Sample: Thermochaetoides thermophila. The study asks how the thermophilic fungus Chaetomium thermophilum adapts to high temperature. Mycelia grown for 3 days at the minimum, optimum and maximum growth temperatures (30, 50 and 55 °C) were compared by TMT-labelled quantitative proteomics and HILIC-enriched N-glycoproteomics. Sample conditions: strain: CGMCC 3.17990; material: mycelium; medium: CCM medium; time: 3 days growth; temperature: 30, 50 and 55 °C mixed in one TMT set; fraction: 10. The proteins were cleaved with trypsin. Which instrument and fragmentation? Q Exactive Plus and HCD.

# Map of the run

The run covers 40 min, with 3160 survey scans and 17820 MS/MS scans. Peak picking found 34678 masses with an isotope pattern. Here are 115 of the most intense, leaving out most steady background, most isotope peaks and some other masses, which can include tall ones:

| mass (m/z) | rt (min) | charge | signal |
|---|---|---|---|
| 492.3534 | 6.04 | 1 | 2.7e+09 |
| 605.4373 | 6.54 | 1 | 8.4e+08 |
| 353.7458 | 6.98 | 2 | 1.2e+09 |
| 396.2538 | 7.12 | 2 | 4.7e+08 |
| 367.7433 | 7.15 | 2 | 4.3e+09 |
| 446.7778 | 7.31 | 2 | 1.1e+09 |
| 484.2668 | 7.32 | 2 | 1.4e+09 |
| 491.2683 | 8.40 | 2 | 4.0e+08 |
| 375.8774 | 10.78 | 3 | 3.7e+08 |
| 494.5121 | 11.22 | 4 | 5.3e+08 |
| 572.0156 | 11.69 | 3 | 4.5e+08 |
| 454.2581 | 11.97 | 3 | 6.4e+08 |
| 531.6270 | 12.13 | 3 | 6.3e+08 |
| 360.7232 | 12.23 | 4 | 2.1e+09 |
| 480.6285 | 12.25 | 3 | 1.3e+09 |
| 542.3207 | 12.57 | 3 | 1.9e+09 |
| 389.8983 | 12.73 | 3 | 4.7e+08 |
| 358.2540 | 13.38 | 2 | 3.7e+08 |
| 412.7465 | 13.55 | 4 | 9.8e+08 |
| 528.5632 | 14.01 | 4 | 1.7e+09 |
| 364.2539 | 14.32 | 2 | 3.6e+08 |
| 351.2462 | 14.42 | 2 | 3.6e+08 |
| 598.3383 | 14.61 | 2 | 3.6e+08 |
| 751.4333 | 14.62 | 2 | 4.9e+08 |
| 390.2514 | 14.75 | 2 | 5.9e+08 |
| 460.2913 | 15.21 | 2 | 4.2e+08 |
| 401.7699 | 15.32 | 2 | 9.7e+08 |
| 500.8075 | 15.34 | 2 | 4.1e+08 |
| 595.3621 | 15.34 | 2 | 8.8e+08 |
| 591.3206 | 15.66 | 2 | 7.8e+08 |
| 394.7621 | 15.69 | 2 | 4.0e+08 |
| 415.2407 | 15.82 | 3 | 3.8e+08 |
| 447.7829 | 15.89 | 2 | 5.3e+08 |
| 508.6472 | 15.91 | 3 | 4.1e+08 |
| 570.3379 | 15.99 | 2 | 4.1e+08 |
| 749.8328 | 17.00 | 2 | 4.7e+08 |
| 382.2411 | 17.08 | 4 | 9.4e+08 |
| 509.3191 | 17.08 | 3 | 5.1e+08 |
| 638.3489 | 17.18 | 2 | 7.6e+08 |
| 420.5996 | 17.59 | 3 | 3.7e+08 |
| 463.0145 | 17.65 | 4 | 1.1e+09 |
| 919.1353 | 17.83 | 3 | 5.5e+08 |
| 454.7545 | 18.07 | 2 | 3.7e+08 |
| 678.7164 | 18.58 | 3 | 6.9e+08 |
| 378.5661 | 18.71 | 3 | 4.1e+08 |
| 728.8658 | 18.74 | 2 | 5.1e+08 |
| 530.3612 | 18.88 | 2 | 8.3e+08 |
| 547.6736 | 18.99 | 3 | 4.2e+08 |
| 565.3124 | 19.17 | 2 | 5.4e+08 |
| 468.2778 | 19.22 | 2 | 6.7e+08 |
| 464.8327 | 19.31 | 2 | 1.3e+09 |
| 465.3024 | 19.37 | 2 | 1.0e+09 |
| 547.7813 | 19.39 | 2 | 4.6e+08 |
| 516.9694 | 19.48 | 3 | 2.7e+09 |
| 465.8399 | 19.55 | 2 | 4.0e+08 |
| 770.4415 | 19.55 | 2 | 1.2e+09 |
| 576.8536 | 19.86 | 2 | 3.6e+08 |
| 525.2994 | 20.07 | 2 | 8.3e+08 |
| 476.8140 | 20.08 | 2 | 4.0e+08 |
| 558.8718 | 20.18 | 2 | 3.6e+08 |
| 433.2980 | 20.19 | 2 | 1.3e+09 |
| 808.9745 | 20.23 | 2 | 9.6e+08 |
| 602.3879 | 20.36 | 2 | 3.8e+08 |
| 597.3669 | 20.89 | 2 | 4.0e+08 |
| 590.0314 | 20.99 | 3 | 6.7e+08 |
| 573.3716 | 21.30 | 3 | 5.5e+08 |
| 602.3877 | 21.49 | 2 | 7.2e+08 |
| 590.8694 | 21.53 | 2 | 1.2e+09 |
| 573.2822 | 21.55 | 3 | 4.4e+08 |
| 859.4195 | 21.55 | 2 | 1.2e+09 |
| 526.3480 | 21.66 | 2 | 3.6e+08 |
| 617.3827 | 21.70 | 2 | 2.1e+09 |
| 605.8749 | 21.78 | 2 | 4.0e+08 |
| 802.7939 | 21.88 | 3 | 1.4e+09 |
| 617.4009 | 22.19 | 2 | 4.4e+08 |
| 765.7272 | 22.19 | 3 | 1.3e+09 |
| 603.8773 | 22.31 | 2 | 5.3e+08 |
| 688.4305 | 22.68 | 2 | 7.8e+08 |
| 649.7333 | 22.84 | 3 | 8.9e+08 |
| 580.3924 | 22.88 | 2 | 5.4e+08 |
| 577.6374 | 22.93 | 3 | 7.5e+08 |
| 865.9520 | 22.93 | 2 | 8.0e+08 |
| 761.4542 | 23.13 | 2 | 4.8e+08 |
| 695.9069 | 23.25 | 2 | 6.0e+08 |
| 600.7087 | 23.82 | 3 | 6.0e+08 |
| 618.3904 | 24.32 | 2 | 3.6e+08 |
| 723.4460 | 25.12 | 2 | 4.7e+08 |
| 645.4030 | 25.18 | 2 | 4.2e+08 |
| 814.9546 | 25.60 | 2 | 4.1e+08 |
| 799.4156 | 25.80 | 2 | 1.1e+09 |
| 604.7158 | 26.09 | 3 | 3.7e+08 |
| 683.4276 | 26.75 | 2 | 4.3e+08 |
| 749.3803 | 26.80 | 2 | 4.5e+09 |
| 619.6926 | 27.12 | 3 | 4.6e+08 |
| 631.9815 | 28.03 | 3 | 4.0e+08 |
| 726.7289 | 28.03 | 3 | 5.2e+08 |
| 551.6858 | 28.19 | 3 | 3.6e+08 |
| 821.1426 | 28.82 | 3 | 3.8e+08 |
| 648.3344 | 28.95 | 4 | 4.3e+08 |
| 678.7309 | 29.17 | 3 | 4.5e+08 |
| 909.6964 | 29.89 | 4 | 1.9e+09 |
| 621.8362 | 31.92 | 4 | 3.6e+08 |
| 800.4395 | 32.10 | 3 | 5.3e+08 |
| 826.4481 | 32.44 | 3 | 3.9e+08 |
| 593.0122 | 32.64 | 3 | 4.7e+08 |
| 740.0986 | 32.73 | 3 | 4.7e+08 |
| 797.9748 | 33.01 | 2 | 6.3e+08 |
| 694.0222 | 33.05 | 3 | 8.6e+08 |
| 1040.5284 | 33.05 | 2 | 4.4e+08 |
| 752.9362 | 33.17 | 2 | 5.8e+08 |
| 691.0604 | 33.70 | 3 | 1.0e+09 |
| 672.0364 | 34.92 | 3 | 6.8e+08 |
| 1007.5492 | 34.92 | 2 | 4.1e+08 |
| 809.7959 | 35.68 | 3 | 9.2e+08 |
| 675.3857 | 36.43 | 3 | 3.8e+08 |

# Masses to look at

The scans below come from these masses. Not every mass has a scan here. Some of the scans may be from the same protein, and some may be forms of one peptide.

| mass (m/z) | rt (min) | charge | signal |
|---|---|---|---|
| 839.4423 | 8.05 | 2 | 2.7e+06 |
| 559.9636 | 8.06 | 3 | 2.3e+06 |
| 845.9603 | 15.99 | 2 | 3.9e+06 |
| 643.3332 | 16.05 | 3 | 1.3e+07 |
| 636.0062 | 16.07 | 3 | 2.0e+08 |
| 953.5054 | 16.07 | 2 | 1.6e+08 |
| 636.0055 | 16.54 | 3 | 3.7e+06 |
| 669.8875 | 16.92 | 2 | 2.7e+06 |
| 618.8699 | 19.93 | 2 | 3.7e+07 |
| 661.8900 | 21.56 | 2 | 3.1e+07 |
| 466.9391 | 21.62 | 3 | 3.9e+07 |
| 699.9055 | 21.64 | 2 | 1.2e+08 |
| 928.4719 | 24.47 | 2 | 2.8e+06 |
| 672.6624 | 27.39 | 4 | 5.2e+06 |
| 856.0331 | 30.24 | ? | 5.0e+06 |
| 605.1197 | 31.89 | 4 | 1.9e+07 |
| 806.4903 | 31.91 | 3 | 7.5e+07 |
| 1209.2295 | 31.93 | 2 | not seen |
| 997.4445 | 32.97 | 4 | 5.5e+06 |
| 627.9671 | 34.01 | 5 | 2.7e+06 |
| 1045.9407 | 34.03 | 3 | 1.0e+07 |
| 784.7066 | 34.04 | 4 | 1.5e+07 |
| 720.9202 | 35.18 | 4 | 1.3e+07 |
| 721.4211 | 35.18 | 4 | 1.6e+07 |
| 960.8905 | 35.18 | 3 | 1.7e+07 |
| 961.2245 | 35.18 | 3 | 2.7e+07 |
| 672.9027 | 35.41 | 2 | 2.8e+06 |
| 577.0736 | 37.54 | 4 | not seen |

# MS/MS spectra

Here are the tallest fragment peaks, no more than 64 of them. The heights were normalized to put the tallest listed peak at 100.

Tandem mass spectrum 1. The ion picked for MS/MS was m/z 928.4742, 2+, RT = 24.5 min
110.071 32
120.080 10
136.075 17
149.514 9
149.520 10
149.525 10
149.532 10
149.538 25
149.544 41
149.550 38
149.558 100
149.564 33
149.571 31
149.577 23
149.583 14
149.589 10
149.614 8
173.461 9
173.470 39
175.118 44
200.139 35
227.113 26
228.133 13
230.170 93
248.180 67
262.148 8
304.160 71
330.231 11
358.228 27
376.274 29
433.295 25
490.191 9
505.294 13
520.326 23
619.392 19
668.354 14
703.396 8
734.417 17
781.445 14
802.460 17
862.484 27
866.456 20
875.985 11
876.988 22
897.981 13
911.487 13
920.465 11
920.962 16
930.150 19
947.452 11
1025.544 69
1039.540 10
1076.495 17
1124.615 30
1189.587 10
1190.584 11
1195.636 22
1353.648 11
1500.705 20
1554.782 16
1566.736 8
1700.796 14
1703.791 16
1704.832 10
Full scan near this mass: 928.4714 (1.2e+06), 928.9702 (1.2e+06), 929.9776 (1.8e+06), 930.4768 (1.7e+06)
ID: [TMT6plex]-QFYLEQASAVADER (0.55)
Fragment matches:
120.080 Imm-F
136.075 Imm-Y
175.118 y1
230.170 whole tag
304.160 y2
330.231 a1
358.228 b1
505.294 b2
668.354 b3
781.445 b4

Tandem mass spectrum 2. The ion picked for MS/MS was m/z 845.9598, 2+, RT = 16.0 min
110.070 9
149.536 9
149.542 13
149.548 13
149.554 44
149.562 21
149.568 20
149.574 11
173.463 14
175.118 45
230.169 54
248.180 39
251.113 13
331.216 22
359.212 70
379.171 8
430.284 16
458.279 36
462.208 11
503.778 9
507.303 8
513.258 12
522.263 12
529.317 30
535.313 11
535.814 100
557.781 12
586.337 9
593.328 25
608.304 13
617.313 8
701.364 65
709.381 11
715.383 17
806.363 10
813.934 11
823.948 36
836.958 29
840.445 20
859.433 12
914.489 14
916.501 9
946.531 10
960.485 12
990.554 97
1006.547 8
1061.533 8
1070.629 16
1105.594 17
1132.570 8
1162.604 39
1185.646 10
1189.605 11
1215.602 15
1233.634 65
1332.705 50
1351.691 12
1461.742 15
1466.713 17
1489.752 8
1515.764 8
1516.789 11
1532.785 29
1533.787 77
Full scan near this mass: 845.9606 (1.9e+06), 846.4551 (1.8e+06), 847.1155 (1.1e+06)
ID: [TMT6plex]-EVAGDGTTTATVLAR (0.99)
Fragment matches:
175.118 y1
230.169 whole tag
331.216 a1
359.212 b1
430.284 a2
458.279 b2
529.317 b3
586.337 b4
701.364 b5
836.958 precursor-H2O^2
859.433 b7
916.501 y9-NH3
960.485 b8
990.554 y10
1061.533 b9
1105.594 y11
1132.570 b10
1162.604 y12
1215.602 b11-H2O
1516.789 b14

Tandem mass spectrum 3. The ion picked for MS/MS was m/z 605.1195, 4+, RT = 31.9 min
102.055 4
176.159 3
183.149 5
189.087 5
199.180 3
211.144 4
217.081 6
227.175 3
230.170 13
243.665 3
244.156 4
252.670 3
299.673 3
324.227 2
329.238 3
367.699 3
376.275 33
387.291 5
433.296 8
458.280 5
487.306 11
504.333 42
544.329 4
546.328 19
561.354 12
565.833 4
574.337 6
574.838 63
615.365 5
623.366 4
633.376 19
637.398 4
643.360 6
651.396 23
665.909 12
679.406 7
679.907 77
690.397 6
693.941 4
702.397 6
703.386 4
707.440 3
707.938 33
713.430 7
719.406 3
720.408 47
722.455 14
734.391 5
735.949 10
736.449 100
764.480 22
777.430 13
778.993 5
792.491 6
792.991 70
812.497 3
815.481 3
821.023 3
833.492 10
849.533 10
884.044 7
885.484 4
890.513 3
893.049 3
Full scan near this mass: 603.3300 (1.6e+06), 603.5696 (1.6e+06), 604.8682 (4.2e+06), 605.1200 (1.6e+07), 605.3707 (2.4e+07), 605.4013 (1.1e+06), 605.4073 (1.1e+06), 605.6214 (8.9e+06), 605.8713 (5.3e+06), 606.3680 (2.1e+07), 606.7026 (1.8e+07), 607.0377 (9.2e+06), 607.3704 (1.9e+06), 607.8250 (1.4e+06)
ID: [TMT6plex]-VEFE[Carbamidomethyl]K[TMT6plex]PLILLSEQK[TMT6plex] (0.35)
Fragment matches:
102.055 Imm-E
183.149 internal PL-CO
189.087 internal SE-CO
199.180 internal LI-CO
211.144 internal PL
217.081 internal SE
227.175 internal LI
230.170 whole tag
244.156 y2-NH3^2
252.670 y2^2
324.227 internal PLI
329.238 b1
376.275 y1
458.280 b2
487.306 y2-NH3
504.333 y2
544.329 internal E[Carbamidomethyl]K[TMT6plex]
565.833 b5-H2O^2
574.838 b5^2
615.365 y3-H2O
623.366 b6^2
633.376 y3
679.907 b7^2
702.397 y4-H2O
703.386 y4-NH3
720.408 y4
736.449 b8^2
792.991 b9^2
815.481 y5-H2O
833.492 y5
849.533 b10^2
884.044 b11-H2O^2
893.049 b11^2

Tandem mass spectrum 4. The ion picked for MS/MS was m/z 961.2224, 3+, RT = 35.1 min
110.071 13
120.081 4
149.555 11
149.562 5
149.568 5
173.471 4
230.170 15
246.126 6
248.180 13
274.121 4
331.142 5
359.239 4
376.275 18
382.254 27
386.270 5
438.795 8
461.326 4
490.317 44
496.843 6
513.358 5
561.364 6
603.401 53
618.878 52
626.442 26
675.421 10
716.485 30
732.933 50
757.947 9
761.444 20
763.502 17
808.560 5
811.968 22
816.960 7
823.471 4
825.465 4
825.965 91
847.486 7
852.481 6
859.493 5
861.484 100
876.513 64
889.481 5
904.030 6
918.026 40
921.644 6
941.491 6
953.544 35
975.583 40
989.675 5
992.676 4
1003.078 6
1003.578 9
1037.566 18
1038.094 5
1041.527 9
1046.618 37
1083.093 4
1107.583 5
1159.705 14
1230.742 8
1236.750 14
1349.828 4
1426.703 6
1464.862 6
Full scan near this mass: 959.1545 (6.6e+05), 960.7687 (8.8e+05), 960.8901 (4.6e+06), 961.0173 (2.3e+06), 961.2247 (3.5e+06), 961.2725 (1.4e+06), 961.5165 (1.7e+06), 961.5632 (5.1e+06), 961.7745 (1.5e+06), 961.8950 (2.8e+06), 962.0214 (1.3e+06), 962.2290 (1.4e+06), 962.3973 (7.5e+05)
ID: [TMT6plex]-RPLVIIAEDIDGEALAVC[Carbamidomethyl]ILNK[TMT6plex] with an M+1 precursor (0.99)
Fragment matches:
230.170 whole tag
246.126 internal C[Carbamidomethyl]I-CO
274.121 internal C[Carbamidomethyl]I
331.142 internal AVC[Carbamidomethyl]
376.275 y1
386.270 b1
461.326 b6^2
490.317 y2
496.843 b7^2
561.364 b8^2
603.401 y3
618.878 b9^2
675.421 b10^2
716.485 y4
732.933 b11^2
761.444 b12^2
808.560 b5
816.960 b13-H2O^2
825.965 b13^2
852.481 b14-H2O^2
859.493 y5-NH3
861.484 b14^2
876.513 y5
918.026 b15^2
921.644 b6
953.544 b16^2
975.583 y6
992.676 b7
1003.078 b17^2
1003.578 b17^2 13C
1046.618 y7
1083.093 b18^2
1159.705 y8
1230.742 y9
1236.750 b9
1349.828 b10
1464.862 b11

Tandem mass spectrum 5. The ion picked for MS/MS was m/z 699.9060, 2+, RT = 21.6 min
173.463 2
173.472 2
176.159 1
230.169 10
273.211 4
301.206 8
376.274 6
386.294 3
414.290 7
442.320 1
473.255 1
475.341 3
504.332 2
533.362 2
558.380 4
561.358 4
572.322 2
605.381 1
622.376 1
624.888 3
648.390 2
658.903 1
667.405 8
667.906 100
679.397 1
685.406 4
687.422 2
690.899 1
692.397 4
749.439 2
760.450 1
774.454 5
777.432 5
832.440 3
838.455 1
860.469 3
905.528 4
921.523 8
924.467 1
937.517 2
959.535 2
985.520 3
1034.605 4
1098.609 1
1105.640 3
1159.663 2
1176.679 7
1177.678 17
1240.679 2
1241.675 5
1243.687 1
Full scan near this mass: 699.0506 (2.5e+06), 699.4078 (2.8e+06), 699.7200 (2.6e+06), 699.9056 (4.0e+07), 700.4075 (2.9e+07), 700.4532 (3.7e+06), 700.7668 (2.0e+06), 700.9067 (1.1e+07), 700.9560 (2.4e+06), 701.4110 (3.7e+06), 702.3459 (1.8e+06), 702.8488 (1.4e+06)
ID: [TMT6plex]-AIFSEM[Oxidation]VK[TMT6plex] (0.99)
Fragment matches:
230.169 whole tag
273.211 a1
301.206 b1
376.274 y1
386.294 a2
414.290 b2
475.341 y2
533.362 a3
558.380 y3-CH4SO
561.358 b3
622.376 y3
648.390 b4
667.906 precursor-CH4SO^2
687.422 y4-CH4SO
690.899 precursor-H2O^2
749.439 a5
774.454 y5-CH4SO
777.432 b5
838.455 y5
860.469 b6-CH4SO
921.523 y6-CH4SO
924.467 b6
959.535 b7-CH4SO
985.520 y6
1034.605 y7-CH4SO
1098.609 y7

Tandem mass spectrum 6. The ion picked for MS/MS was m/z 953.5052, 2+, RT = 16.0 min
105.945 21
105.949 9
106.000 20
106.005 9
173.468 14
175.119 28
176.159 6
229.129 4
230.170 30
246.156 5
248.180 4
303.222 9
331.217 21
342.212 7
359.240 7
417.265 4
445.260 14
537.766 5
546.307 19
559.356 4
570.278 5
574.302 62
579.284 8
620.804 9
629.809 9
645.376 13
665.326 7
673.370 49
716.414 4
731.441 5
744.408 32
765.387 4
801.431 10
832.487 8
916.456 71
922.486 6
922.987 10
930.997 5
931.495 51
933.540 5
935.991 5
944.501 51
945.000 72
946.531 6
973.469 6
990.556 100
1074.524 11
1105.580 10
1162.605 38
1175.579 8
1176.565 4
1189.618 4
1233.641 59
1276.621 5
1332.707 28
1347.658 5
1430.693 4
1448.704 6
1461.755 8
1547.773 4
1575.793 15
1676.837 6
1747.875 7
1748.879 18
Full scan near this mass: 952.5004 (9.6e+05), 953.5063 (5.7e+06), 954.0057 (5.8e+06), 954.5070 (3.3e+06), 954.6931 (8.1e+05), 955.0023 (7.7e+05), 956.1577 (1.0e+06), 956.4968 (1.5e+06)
Against scan 2, the neutral mass is about 215.09 Da heavier. Recurring here: that scan's y1, y10, y11 and y12. Moved by the same mass: scan 2's b1 to 574.302 (b3 here), b2 to 673.370 (b4 here), b3 to 744.408 (b5 here), b4 to 801.431 (b6 here), b5 to 916.456 (b7 here).
ID: [TMT6plex]-TNEVAGDGTTTATVLAR (0.99)
Fragment matches:
175.119 y1
229.129 y2-NH3
230.170 whole tag
246.156 y2
303.222 a1
331.217 b1
342.212 y3-NH3
359.240 y3
417.265 a2
445.260 b2
546.307 a3
559.356 y5
574.302 b3
645.376 a4
673.370 b4
716.414 a5
731.441 y7
744.408 b5
801.431 b6
832.487 y8
916.456 b7
933.540 y9
944.501 precursor-H2O^2
945.000 precursor-NH3^2
973.469 b8
990.556 y10
1074.524 b9
1105.580 y11
1162.605 y12
1175.579 b10
1233.641 y13
1276.621 b11
1332.707 y14
1347.658 b12
1430.693 b13-H2O
1448.704 b13
1461.755 y15
1547.773 b14
1575.793 y16

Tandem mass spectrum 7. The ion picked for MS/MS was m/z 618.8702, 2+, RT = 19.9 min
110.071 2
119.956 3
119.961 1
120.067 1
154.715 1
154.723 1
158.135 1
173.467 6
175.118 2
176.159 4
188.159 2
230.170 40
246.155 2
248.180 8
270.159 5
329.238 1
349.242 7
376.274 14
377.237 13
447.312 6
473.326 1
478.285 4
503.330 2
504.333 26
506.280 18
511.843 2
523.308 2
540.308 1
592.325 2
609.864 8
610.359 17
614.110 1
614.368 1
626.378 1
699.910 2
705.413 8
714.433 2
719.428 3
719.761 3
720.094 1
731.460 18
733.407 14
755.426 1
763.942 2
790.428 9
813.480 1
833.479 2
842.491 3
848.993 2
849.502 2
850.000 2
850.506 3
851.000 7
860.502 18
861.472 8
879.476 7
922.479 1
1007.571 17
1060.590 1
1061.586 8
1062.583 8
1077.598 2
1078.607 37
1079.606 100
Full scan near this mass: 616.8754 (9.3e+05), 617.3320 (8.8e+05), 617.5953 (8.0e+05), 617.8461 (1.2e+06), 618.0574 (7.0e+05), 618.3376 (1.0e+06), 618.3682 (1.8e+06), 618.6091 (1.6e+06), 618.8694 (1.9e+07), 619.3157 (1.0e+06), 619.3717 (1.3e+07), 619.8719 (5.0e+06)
ID: [TMT6plex]-FENLGAK[TMT6plex] (0.98)
Fragment matches:
230.170 whole tag
349.242 a1
376.274 y1
377.237 b1
447.312 y2
478.285 a2
504.333 y3
506.280 b2
592.325 a3
609.864 precursor-H2O^2
610.359 precursor-NH3^2
705.413 a4
714.433 y5-NH3
731.460 y5
733.407 b4
790.428 b5
842.491 y6-H2O
860.502 y6
861.472 b6

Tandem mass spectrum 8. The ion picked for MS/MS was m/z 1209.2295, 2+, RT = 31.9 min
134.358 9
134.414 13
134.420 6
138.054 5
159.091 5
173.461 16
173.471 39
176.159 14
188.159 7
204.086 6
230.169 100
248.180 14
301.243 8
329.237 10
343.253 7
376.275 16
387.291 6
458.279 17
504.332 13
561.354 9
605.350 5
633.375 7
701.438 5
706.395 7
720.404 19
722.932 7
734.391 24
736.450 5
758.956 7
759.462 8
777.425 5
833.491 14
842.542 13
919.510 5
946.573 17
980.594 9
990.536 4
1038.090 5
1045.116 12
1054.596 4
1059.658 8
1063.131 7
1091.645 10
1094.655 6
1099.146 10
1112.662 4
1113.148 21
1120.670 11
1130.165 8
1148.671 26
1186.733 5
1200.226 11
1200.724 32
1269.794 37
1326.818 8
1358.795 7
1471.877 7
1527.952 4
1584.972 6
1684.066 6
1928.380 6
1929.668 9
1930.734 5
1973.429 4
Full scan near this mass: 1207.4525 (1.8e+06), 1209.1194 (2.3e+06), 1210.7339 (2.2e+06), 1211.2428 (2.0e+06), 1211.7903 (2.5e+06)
ID: no confident match

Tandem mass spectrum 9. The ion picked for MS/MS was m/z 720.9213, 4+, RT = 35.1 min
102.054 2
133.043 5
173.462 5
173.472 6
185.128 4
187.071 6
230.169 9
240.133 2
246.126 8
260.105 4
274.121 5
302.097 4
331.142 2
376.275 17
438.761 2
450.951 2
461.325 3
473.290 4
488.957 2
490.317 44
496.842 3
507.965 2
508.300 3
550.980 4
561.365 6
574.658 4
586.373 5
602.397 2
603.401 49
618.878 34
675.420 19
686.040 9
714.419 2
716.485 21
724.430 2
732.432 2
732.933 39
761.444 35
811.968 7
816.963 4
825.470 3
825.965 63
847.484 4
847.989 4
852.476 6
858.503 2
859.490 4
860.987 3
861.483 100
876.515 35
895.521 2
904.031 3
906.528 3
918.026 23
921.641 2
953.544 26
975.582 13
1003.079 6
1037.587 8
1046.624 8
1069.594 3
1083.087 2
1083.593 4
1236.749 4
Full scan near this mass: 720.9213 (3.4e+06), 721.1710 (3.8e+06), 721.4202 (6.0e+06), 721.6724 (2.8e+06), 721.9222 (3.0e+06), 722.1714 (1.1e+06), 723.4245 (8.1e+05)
ID: [TMT6plex]-RPLVIIAEDIDGEALAVC[Carbamidomethyl]ILNK[TMT6plex] (0.99)
Fragment matches:
102.054 Imm-E
133.043 Imm-C(cam)
185.128 internal IA
187.071 internal GE
230.169 whole tag
246.126 internal C[Carbamidomethyl]I-CO
260.105 internal VC[Carbamidomethyl]
274.121 internal C[Carbamidomethyl]I
302.097 internal DGE
331.142 internal AVC[Carbamidomethyl]
376.275 y1
438.761 y5^2
461.325 b6^2
473.290 y2-NH3
490.317 y2
496.842 b7^2
561.365 b8^2
586.373 y3-NH3
603.401 y3
618.878 b9^2
675.420 b10^2
716.485 y4
732.933 b11^2
761.444 b12^2
816.963 b13-H2O^2
825.965 b13^2
852.476 b14-H2O^2
859.490 y5-NH3
861.483 b14^2
876.515 y5
918.026 b15^2
921.641 b6
953.544 b16^2
975.582 y6
1003.079 b17^2
1046.624 y7
1083.087 b18^2
1083.593 b18^2 13C
1236.749 b9

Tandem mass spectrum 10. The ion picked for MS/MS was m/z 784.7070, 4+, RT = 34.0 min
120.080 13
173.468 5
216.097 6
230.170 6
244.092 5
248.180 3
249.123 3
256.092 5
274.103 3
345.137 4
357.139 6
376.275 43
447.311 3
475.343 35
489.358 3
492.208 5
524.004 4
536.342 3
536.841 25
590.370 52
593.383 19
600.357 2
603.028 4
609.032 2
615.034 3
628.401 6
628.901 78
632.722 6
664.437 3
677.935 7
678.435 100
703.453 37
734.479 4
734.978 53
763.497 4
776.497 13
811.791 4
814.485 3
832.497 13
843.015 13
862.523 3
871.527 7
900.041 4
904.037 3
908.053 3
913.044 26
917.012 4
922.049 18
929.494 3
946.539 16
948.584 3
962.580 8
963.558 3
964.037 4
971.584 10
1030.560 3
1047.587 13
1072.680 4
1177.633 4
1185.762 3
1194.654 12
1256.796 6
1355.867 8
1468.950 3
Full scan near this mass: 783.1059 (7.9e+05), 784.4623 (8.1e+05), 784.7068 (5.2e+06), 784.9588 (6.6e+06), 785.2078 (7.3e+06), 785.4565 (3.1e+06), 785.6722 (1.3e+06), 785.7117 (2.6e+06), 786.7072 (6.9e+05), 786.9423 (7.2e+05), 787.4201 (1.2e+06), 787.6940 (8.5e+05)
ID: [TMT6plex]-K[TMT6plex]SILGDIAVLTN[Deamidated]GTVFTNELDVK[TMT6plex] (0.95)
Fragment matches:
120.080 Imm-F
216.097 internal TN
230.170 whole tag
244.092 internal NE
249.123 internal FT
256.092 internal TN[Deamidated]G-H2O
274.103 internal TN[Deamidated]G
345.137 internal TNE
376.275 y1
475.343 y2
492.208 internal FTNE
536.841 b6^2
590.370 y3
593.383 b7^2
628.901 b8^2
678.435 b9^2
703.453 y4
734.978 b10^2
776.497 b11-H2O^2
814.485 y5-H2O
832.497 y5
843.015 b12^2
862.523 b13-H2O^2
871.527 b13^2
913.044 b14-H2O^2
922.049 b14^2
946.539 y6
962.580 b15-H2O^2
971.584 b15^2
1030.560 y7-NH3
1047.587 y7
1072.680 b6
1177.633 y8-NH3
1185.762 b7
1194.654 y8
1256.796 b8
1355.867 b9
1468.950 b10

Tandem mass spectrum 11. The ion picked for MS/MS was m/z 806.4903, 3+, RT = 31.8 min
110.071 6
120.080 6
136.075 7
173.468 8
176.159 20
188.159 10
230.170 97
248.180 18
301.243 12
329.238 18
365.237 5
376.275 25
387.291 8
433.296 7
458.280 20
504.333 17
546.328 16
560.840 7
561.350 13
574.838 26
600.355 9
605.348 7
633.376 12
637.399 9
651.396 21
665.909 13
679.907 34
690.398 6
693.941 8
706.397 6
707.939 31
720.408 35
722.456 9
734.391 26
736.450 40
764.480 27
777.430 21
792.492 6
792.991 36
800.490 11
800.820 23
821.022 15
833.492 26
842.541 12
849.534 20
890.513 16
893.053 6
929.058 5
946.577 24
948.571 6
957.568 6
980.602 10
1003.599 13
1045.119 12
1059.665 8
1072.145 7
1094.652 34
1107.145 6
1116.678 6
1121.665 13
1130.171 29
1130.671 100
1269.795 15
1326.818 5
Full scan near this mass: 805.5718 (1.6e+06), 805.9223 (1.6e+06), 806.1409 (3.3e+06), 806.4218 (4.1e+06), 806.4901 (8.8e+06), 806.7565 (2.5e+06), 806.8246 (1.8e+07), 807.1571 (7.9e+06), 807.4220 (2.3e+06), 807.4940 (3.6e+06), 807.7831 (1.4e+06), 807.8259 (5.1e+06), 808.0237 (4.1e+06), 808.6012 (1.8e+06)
ID: [TMT6plex]-VEFEK[TMT6plex]PLILLSE[Carbamidomethyl]QK[TMT6plex] (0.35)
Fragment matches:
120.080 Imm-F
230.170 whole tag
301.243 a1
329.238 b1
376.275 y1
458.280 b2
504.333 y2
546.328 b5^2
605.348 b3
651.396 b7^2
690.398 y3
706.397 a4
707.939 b8^2
734.391 b4
764.480 b9^2
777.430 y4
800.490 precursor-H2O^3
800.820 precursor-NH3^3
821.022 b10^2
842.541 y10^2
890.513 y5
948.571 b12-H2O^2
957.568 b12^2
980.602 y12^2
1003.599 y6
1045.119 y13^2
1116.678 y7
1326.818 y9

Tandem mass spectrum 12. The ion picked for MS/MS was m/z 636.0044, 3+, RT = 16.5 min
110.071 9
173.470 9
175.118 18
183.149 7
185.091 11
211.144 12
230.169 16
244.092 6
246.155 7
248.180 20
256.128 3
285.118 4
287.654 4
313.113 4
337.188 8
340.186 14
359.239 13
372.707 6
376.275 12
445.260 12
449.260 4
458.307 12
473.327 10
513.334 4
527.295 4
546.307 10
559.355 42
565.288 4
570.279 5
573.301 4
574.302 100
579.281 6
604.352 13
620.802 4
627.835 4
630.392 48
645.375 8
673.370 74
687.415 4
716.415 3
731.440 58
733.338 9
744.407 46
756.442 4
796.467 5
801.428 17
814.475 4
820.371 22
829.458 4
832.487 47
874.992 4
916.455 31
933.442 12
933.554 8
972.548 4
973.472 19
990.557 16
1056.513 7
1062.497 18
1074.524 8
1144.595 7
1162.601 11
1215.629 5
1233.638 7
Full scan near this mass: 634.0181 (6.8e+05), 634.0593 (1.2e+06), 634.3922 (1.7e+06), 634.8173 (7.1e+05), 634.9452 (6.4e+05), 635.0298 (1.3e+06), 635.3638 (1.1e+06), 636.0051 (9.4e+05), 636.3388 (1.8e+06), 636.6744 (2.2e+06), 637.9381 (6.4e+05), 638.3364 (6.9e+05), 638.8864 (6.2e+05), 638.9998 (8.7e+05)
The same neutral mass as scan 6, at another charge. The peaks in common include scan 6's y2, y3, y5, y7, y8, y10, y12 and y13.
ID: [TMT6plex]-TNEVAGDGTTTATVLAR (0.99)
Fragment matches:
175.118 y1
230.169 whole tag
244.092 internal NE
246.155 y2
359.239 y3
445.260 b2
458.307 y4
546.307 a3
559.355 y5
574.302 b3
630.392 y6
645.375 a4
673.370 b4
716.415 a5
731.440 y7
744.407 b5
801.428 b6
814.475 y8-H2O
832.487 y8
916.455 b7
972.548 y10-H2O
973.472 b8
990.557 y10
1056.513 b9-H2O
1074.524 b9
1144.595 y12-H2O
1162.601 y12
1215.629 y13-H2O
1233.638 y13

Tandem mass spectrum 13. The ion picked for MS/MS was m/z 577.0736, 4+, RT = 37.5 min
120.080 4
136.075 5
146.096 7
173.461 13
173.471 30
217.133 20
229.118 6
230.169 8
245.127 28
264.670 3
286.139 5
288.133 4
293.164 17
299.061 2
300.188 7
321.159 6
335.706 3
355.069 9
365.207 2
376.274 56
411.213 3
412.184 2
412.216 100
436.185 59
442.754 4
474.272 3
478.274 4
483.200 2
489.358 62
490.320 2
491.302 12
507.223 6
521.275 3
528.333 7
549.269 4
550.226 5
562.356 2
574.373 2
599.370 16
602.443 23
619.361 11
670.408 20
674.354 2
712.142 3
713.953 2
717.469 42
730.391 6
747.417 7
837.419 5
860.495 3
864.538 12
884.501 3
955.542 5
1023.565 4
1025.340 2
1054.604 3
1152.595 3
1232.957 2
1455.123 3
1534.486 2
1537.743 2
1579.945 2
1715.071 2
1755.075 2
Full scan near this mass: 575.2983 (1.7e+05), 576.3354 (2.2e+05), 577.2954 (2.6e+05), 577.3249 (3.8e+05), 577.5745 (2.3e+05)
ID: [TMT6plex]-GIQAAVDAVVEYLQQN[Deamidated]K[TMT6plex] (0.98)
Fragment matches:
136.075 Imm-Y
230.169 whole tag
286.139 internal AVD
376.274 y1
474.272 y2-NH3
491.302 y2
528.333 b3
599.370 b4
619.361 y3
670.408 b5
730.391 y4-NH3
747.417 y4
860.495 y5
884.501 b7
955.542 b8
1023.565 y6
1054.604 b9
1152.595 y7

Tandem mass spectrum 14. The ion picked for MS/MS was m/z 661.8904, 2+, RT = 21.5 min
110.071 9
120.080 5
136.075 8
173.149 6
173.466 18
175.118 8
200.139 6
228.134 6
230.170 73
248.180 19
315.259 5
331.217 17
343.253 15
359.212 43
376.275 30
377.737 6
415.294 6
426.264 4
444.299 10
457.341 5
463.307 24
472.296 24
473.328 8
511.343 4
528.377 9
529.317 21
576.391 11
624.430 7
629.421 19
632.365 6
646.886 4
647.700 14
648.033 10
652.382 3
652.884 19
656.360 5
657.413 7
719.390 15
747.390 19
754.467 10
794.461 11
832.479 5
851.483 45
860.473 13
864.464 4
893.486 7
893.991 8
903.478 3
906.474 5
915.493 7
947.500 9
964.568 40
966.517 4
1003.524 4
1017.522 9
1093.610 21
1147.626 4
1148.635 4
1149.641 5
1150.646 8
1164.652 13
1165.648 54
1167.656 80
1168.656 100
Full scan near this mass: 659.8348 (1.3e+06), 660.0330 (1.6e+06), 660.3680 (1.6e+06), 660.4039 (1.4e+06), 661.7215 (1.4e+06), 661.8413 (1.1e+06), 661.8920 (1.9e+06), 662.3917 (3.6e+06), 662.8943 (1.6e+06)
ID: [TMT6plex]-ELGMSLSK[TMT6plex] (0.99)
Fragment matches:
230.170 whole tag
331.217 a1
359.212 b1
376.275 y1
444.299 a2
463.307 y2
472.296 b2
529.317 b3
576.391 y3
652.884 precursor-H2O^2
719.390 a5
747.390 b5
794.461 y5
832.479 a6
851.483 y6
860.473 b6
947.500 b7
964.568 y7

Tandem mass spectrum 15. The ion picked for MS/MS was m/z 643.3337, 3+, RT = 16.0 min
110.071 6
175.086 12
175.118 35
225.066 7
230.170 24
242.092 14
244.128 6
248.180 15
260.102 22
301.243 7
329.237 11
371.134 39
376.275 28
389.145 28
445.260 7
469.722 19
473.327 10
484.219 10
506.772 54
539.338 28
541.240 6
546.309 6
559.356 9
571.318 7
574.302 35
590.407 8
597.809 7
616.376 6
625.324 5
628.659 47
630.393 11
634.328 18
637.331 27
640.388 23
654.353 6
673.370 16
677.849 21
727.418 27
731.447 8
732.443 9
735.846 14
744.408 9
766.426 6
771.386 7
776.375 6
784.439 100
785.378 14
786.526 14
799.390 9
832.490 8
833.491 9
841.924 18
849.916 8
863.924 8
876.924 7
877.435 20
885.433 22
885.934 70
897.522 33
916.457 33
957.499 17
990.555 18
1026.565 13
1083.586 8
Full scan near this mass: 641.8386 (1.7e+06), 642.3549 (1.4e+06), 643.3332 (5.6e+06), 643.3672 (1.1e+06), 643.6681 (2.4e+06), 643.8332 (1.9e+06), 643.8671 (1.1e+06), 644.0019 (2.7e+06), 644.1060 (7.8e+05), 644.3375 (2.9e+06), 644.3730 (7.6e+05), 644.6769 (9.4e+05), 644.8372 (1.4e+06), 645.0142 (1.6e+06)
Against scan 6, this peptide measures about 21.98 Da heavier. Shared peaks include that scan's b2, b3, b4, b5, y1, y5, y8 and y10.
ID: [TMT6plex]-TNEVAGDGTTTATVLAR, carrying a sodium ion in place of a proton (+21.982 Da) at an undetermined site (0.90)
Fragment matches:
175.118 y1
230.170 whole tag
445.260 b2
546.309 a3
559.356 y5
574.302 b3
630.393 y6
637.331 precursor-H2O^3
673.370 b4
677.849 y14^2
744.408 b5
799.390 y16^2
832.490 y8
990.555 y10

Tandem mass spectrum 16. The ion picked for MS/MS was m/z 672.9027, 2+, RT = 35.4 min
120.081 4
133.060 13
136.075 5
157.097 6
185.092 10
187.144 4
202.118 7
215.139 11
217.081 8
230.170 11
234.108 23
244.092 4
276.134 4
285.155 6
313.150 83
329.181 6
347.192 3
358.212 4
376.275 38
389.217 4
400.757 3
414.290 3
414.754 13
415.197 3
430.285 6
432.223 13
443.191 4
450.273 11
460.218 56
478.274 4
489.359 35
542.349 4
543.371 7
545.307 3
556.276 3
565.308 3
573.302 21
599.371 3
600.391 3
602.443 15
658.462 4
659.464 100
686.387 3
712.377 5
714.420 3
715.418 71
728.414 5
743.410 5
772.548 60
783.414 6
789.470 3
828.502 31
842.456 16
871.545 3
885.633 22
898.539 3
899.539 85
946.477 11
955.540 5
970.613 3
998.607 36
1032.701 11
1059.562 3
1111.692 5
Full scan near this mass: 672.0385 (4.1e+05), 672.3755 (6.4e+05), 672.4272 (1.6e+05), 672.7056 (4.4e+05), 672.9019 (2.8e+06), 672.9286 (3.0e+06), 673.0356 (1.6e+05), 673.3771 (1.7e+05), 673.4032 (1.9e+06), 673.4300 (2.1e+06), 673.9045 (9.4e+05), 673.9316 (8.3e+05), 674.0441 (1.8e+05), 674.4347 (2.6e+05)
ID: [TMT6plex]-SILGDIAVLTN (0.90)
Fragment matches:
133.060 y1
217.081 y2-NH3
230.170 whole tag
234.108 y2
329.181 y3-H2O
347.192 y3
430.285 b2
543.371 b3
600.391 b4
715.418 b5
828.502 b6
871.545 a7
899.539 b7
970.613 a8
998.607 b8
1111.692 b9

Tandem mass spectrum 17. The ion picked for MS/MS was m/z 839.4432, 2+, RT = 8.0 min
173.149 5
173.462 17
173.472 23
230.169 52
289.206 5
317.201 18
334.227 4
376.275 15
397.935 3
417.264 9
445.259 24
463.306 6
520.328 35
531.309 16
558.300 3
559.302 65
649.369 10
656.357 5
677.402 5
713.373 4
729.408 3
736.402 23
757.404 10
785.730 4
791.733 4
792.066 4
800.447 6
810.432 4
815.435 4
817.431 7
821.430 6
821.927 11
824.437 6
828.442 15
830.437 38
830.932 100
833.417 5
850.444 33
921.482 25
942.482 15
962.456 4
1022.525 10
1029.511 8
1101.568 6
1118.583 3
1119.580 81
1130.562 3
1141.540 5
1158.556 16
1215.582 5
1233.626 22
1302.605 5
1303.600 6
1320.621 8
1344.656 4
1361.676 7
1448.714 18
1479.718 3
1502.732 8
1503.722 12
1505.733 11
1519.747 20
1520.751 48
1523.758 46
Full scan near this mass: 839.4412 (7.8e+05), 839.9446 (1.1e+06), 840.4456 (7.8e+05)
ID: [TMT6plex]-SQNPTANSEGSK[TMT6plex] (0.99)
Fragment matches:
230.169 whole tag
289.206 a1
317.201 b1
376.275 y1
417.264 a2
445.259 b2
463.306 y2
520.328 y3
531.309 a3
559.302 b3
649.369 y4
656.357 b4
729.408 a5
736.402 y5
757.404 b5
800.447 a6
810.432 b6-H2O
828.442 b6
830.437 precursor-H2O^2
830.932 precursor-NH3^2
833.417 y6-NH3
850.444 y6
921.482 y7
942.482 b7
1022.525 y8
1029.511 b8
1101.568 y9-H2O
1119.580 y9
1130.562 a9
1158.556 b9
1215.582 b10
1233.626 y10
1302.605 b11
1303.600 b11 13C
1344.656 y11-NH3
1361.676 y11

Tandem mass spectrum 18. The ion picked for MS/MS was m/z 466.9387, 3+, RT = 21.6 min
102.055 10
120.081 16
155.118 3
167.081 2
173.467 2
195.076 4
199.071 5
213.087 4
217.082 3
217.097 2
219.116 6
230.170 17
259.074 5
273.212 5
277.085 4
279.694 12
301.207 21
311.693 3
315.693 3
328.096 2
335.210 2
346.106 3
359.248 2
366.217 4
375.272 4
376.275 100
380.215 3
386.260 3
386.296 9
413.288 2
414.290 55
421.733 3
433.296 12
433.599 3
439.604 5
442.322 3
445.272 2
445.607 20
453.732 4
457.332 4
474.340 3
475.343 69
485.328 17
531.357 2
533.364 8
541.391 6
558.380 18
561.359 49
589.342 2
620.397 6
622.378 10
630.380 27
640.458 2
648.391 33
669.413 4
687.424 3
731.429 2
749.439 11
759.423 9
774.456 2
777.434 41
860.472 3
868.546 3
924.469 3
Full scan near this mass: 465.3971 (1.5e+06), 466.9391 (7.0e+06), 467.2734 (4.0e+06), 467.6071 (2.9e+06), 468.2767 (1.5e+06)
The same neutral mass as scan 5, at another charge and at about the same time. The peaks in common include scan 5's b2, b3, b4, b5, b6, y1, y2 and y3.
ID: [TMT6plex]-AIFSEM[Oxidation]VK[TMT6plex] (0.99)
Fragment matches:
102.055 Imm-E
120.081 Imm-F
199.071 internal SE-H2O
217.082 internal SE
230.170 whole tag
259.074 internal EM[Oxidation]-H2O
273.212 a1
277.085 internal EM[Oxidation]
279.694 y3-CH4SO^2
301.207 b1
311.693 y3^2
359.248 y1-NH3
376.275 y1
386.296 a2
414.290 b2
445.607 precursor-CH4SO^3
457.332 y2-H2O
475.343 y2
533.364 a3
558.380 y3-CH4SO
561.359 b3
620.397 a4
622.378 y3
630.380 b4-H2O
648.391 b4
687.424 y4-CH4SO
749.439 a5
759.423 b5-H2O
774.456 y5-CH4SO
777.434 b5
860.472 b6-CH4SO
924.469 b6

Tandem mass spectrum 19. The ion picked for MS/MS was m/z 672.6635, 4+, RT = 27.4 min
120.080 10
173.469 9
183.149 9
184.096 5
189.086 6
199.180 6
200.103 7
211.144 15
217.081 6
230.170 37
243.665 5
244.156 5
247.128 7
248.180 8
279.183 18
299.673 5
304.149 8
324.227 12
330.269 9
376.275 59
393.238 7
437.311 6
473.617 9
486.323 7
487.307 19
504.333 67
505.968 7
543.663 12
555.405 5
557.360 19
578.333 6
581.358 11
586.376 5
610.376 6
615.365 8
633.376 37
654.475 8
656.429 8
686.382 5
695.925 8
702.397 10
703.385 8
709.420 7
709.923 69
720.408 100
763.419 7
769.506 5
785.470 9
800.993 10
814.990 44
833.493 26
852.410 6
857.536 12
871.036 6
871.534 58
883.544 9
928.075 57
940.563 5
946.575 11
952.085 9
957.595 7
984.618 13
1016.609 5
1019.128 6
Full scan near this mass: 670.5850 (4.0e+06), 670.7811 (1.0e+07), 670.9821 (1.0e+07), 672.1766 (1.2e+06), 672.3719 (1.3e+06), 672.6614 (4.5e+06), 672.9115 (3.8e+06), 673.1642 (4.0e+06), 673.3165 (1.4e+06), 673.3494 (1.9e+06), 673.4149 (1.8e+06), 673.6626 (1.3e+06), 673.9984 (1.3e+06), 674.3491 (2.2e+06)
ID: AQK[TMT6plex]VEFEK[TMT6plex]PLILLSEQK[TMT6plex] (0.99)
Fragment matches:
120.080 Imm-F
183.149 internal PL-CO
189.086 internal SE-CO
200.103 b2
211.144 internal PL
217.081 internal SE
230.170 whole tag
244.156 y2-NH3^2
279.183 b3^2
324.227 internal PLI
376.275 y1
393.238 b5^2
437.311 internal PLIL
473.617 b8^3
486.323 y2-H2O
487.307 y2-NH3
504.333 y2
505.968 b9^3
543.663 b10^3
557.360 b3
581.358 b11^3
586.376 internal K[TMT6plex]VE
615.365 y3-H2O
633.376 y3
656.429 b4
702.397 y4-H2O
703.385 y4-NH3
709.923 b8^2
720.408 y4
763.419 internal EFEK[TMT6plex]
785.470 b5
814.990 b10^2
833.493 y5
871.534 b11^2
928.075 b12^2
946.575 y6
952.085 y12^2
984.618 b13^2
1016.609 y13^2
1019.128 b14-H2O^2

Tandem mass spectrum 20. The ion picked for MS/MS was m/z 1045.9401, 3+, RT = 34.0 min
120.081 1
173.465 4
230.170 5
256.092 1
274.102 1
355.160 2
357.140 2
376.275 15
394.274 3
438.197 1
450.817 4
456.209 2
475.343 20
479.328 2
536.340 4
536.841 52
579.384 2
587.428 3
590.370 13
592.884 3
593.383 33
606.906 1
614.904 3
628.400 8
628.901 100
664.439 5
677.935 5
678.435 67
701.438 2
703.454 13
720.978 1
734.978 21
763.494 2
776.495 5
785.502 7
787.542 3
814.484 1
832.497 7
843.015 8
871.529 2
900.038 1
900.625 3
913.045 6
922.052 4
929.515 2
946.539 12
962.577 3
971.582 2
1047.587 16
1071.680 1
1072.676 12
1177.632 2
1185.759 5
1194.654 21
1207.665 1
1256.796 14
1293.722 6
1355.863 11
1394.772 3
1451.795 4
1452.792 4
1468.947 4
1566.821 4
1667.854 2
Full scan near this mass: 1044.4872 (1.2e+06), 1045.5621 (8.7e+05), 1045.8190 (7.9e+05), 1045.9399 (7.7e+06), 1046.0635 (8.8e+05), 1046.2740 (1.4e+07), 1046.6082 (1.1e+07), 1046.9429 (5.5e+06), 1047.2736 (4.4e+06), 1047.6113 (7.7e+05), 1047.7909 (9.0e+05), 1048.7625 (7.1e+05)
The same neutral mass as scan 10, at another charge and at about the same time. The peaks in common include that scan's y1, y2, y3, y4, y5, y6, y7 and y8.
ID: [TMT6plex]-K[TMT6plex]SILGDIAVLTN[Deamidated]GTVFTNELDVK[TMT6plex] (0.99)
Fragment matches:
120.081 Imm-F
230.170 whole tag
256.092 internal TN[Deamidated]G-H2O
274.102 internal TN[Deamidated]G
376.275 y1
394.274 b3^2
450.817 b4^2
475.343 y2
479.328 b5^2
536.841 b6^2
587.428 b1
590.370 y3
593.383 b7^2
628.901 b8^2
678.435 b9^2
703.454 y4
734.978 b10^2
776.495 b11-H2O^2
785.502 b11^2
787.542 b3
814.484 y5-H2O
832.497 y5
843.015 b12^2
871.529 b13^2
900.625 b4
913.045 b14-H2O^2
922.052 b14^2
929.515 y6-NH3
946.539 y6
962.577 b15-H2O^2
971.582 b15^2
1047.587 y7
1072.676 b6
1177.632 y8-NH3
1185.759 b7
1194.654 y8
1256.796 b8
1293.722 y9
1355.863 b9
1394.772 y10
1451.795 y11
1452.792 y11 13C
1468.947 b10
1566.821 y12
1667.854 y13

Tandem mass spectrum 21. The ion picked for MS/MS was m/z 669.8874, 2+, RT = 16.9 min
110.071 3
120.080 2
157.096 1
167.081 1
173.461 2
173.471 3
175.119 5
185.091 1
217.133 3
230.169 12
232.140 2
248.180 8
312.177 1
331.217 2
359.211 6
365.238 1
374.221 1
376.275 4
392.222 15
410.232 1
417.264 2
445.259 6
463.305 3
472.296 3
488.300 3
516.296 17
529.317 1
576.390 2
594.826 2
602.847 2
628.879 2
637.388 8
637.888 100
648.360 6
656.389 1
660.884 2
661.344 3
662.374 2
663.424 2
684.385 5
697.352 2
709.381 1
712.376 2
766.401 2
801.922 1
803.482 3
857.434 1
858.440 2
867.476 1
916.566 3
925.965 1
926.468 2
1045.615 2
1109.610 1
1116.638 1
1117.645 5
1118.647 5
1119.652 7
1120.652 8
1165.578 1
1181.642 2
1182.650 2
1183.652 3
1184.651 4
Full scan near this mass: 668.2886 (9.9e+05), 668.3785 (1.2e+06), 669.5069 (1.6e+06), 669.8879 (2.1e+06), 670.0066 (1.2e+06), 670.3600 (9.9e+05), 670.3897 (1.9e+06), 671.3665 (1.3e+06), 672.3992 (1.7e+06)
Compared with scan 14, this peptide measures about 15.99 Da heavier. Shared peaks include that scan's b1, b2, b3, y1, y2 and y3. Moved by the same mass: scan 14's y6 to 867.476.
ID: [TMT6plex]-ELGM[Oxidation]SLSK[TMT6plex] (0.90)
Fragment matches:
230.169 whole tag
331.217 a1
359.211 b1
376.275 y1
463.305 y2
472.296 b2
529.317 b3
576.390 y3
637.888 precursor-CH4SO^2
660.884 precursor-H2O^2
663.424 y4
803.482 y6-CH4SO
867.476 y6
916.566 y7-CH4SO

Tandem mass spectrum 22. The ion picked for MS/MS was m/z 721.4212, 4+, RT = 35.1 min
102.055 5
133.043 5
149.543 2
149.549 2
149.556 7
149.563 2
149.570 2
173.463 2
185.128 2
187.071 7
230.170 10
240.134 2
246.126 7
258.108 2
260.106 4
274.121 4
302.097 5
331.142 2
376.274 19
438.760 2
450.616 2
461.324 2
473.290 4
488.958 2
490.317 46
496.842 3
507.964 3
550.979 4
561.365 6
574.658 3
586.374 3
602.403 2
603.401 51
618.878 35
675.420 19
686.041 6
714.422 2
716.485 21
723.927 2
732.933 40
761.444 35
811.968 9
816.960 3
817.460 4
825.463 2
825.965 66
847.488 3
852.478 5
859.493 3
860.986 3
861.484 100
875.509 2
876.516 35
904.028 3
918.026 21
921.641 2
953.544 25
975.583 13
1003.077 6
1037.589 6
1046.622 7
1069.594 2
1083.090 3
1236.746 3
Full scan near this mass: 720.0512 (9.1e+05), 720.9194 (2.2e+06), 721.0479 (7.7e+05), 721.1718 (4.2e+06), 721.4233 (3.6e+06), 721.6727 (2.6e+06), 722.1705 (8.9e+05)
ID: [TMT6plex]-RPLVIIAEDIDGEALAVC[Carbamidomethyl]ILNK[TMT6plex] with an M+2 precursor (0.99)
Fragment matches:
102.055 Imm-E
133.043 Imm-C(cam)
185.128 internal IA
187.071 internal GE
230.170 whole tag
246.126 internal C[Carbamidomethyl]I-CO
258.108 internal GEA
260.106 internal VC[Carbamidomethyl]
274.121 internal C[Carbamidomethyl]I
302.097 internal DGE
331.142 internal AVC[Carbamidomethyl]
376.274 y1
438.760 y5^2
461.324 b6^2
473.290 y2-NH3
490.317 y2
496.842 b7^2
561.365 b8^2
586.374 y3-NH3
603.401 y3
618.878 b9^2
675.420 b10^2
716.485 y4
723.927 b11-H2O^2
732.933 b11^2
761.444 b12^2
816.960 b13-H2O^2
817.460 b13-H2O^2 13C
825.965 b13^2
852.478 b14-H2O^2
859.493 y5-NH3
861.484 b14^2
876.516 y5
918.026 b15^2
921.641 b6
953.544 b16^2
975.583 y6
1003.077 b17^2
1046.622 y7
1083.090 b18^2
1236.746 b9

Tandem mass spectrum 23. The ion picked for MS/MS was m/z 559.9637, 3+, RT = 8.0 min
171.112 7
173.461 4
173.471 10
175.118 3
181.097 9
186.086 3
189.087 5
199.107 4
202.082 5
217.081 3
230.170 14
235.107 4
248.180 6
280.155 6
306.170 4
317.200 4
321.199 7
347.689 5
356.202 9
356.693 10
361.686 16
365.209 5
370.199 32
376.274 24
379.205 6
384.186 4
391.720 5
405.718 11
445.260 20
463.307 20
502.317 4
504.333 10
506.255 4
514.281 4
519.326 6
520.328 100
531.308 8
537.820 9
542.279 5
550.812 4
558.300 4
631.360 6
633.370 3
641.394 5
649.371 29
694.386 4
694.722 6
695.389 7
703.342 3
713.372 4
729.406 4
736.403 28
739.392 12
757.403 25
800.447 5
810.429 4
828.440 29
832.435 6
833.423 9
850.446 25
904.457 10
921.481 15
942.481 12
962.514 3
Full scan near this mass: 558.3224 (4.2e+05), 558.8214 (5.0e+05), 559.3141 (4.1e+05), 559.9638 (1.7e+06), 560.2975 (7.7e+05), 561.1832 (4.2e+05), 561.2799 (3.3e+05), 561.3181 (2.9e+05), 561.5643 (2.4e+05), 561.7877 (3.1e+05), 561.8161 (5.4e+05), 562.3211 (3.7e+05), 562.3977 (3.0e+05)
Same neutral mass as scan 17, at another charge and at about the same time. Recurring here: scan 17's b7, y1, y2, y3, y4, y5, y6 and y7.
ID: [TMT6plex]-SQNPTANSEGSK[TMT6plex] (0.99)
Fragment matches:
171.112 internal PT-CO
181.097 internal PT-H2O
186.086 internal AN
189.087 internal SE-CO
199.107 internal PT
202.082 internal NS
217.081 internal SE
230.170 whole tag
317.200 b1
376.274 y1
384.186 internal NPTA
445.260 b2
463.307 y2
502.317 y3-H2O
520.328 y3
531.308 a3
542.279 b3-NH3
631.360 y4-H2O
649.371 y4
729.406 a5
736.403 y5
739.392 b5-H2O
757.403 b5
800.447 a6
810.429 b6-H2O
828.440 b6
832.435 y6-H2O
833.423 y6-NH3
850.446 y6
904.457 y7-NH3
921.481 y7
942.481 b7

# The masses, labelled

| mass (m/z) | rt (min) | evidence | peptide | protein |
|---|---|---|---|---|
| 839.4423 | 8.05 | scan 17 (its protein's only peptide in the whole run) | [TMT6plex]-SQNPTANSEGSK[TMT6plex] | Putative GTP-binding protein (G0S7G1) (rests on one peptide) |
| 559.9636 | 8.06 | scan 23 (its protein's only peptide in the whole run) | [TMT6plex]-SQNPTANSEGSK[TMT6plex] | Putative GTP-binding protein (G0S7G1) (rests on one peptide) |
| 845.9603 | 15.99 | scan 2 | [TMT6plex]-EVAGDGTTTATVLAR | Mitochondrial heat shock protein 60-like protein (G0RYB3) |
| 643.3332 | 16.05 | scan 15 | [TMT6plex]-TNEVAGDGTTTATVLAR and a sodium ion in place of a proton (+21.982 Da), position not fixed by the fragments | Mitochondrial heat shock protein 60-like protein (G0RYB3) |
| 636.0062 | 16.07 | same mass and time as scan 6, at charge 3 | [TMT6plex]-TNEVAGDGTTTATVLAR | Mitochondrial heat shock protein 60-like protein (G0RYB3) |
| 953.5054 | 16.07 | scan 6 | [TMT6plex]-TNEVAGDGTTTATVLAR | Mitochondrial heat shock protein 60-like protein (G0RYB3) |
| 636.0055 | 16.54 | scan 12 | [TMT6plex]-TNEVAGDGTTTATVLAR | Mitochondrial heat shock protein 60-like protein (G0RYB3) |
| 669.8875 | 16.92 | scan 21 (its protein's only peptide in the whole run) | [TMT6plex]-ELGM[Oxidation]SLSK[TMT6plex] | Nucleolar protein 58 (G0RYF6) (rests on one peptide) |
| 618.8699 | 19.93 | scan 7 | [TMT6plex]-FENLGAK[TMT6plex] | Mitochondrial heat shock protein 60-like protein (G0RYB3) |
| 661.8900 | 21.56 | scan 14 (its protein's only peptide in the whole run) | [TMT6plex]-ELGMSLSK[TMT6plex] | Nucleolar protein 58 (G0RYF6) (rests on one peptide) |
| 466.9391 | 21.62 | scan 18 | [TMT6plex]-AIFSEM[Oxidation]VK[TMT6plex] | Mitochondrial heat shock protein 60-like protein (G0RYB3) |
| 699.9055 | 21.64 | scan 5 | [TMT6plex]-AIFSEM[Oxidation]VK[TMT6plex] | Mitochondrial heat shock protein 60-like protein (G0RYB3) |
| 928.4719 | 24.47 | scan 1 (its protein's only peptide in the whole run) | [TMT6plex]-QFYLEQASAVADER (uncertain) | adenosylmethionine decarboxylase (G0SH87), if the peptide is right (rests on one peptide) |
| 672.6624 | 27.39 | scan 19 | AQK[TMT6plex]VEFEK[TMT6plex]PLILLSEQK[TMT6plex] | Mitochondrial heat shock protein 60-like protein (G0RYB3) |
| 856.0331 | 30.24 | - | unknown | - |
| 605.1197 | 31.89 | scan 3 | [TMT6plex]-VEFE[Carbamidomethyl]K[TMT6plex]PLILLSEQK[TMT6plex] (only a guess) | Mitochondrial heat shock protein 60-like protein (G0RYB3), if the peptide is right |
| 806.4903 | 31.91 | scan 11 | [TMT6plex]-VEFEK[TMT6plex]PLILLSE[Carbamidomethyl]QK[TMT6plex] (only a guess) | Mitochondrial heat shock protein 60-like protein (G0RYB3), if the peptide is right |
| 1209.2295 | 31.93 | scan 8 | unknown | - |
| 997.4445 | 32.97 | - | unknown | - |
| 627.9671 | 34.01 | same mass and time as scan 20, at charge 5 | [TMT6plex]-K[TMT6plex]SILGDIAVLTN[Deamidated]GTVFTNELDVK[TMT6plex] | Mitochondrial heat shock protein 60-like protein (G0RYB3) |
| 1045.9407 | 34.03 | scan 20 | [TMT6plex]-K[TMT6plex]SILGDIAVLTN[Deamidated]GTVFTNELDVK[TMT6plex] | Mitochondrial heat shock protein 60-like protein (G0RYB3) |
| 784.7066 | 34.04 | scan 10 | [TMT6plex]-K[TMT6plex]SILGDIAVLTN[Deamidated]GTVFTNELDVK[TMT6plex] | Mitochondrial heat shock protein 60-like protein (G0RYB3) |
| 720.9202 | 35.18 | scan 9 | [TMT6plex]-RPLVIIAEDIDGEALAVC[Carbamidomethyl]ILNK[TMT6plex] | Mitochondrial heat shock protein 60-like protein (G0RYB3) |
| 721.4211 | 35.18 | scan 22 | [TMT6plex]-RPLVIIAEDIDGEALAVC[Carbamidomethyl]ILNK[TMT6plex] with an M+2 precursor | Mitochondrial heat shock protein 60-like protein (G0RYB3) |
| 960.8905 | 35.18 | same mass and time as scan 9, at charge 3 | [TMT6plex]-RPLVIIAEDIDGEALAVC[Carbamidomethyl]ILNK[TMT6plex] | Mitochondrial heat shock protein 60-like protein (G0RYB3) |
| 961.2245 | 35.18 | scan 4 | [TMT6plex]-RPLVIIAEDIDGEALAVC[Carbamidomethyl]ILNK[TMT6plex] with an M+1 precursor | Mitochondrial heat shock protein 60-like protein (G0RYB3) |
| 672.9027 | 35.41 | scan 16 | [TMT6plex]-SILGDIAVLTN | Mitochondrial heat shock protein 60-like protein (G0RYB3) |
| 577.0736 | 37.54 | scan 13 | [TMT6plex]-GIQAAVDAVVEYLQQN[Deamidated]K[TMT6plex] | Mitochondrial heat shock protein 60-like protein (G0RYB3) |

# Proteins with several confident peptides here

- Scans 2, 4, 5, 6, 7, 9, 10, 12, 13, 15, 16, 18, 19, 20 and 22: 9 peptides of Mitochondrial heat shock protein 60-like protein (CTHT_0006080, G0RYB3, Chaetomium thermophilum). These scans cover residues 92-98, 107-131, 145-161, 236-252, 271-292 and 312-334 of its 575 residues. Scans 3 and 11 may belong here too.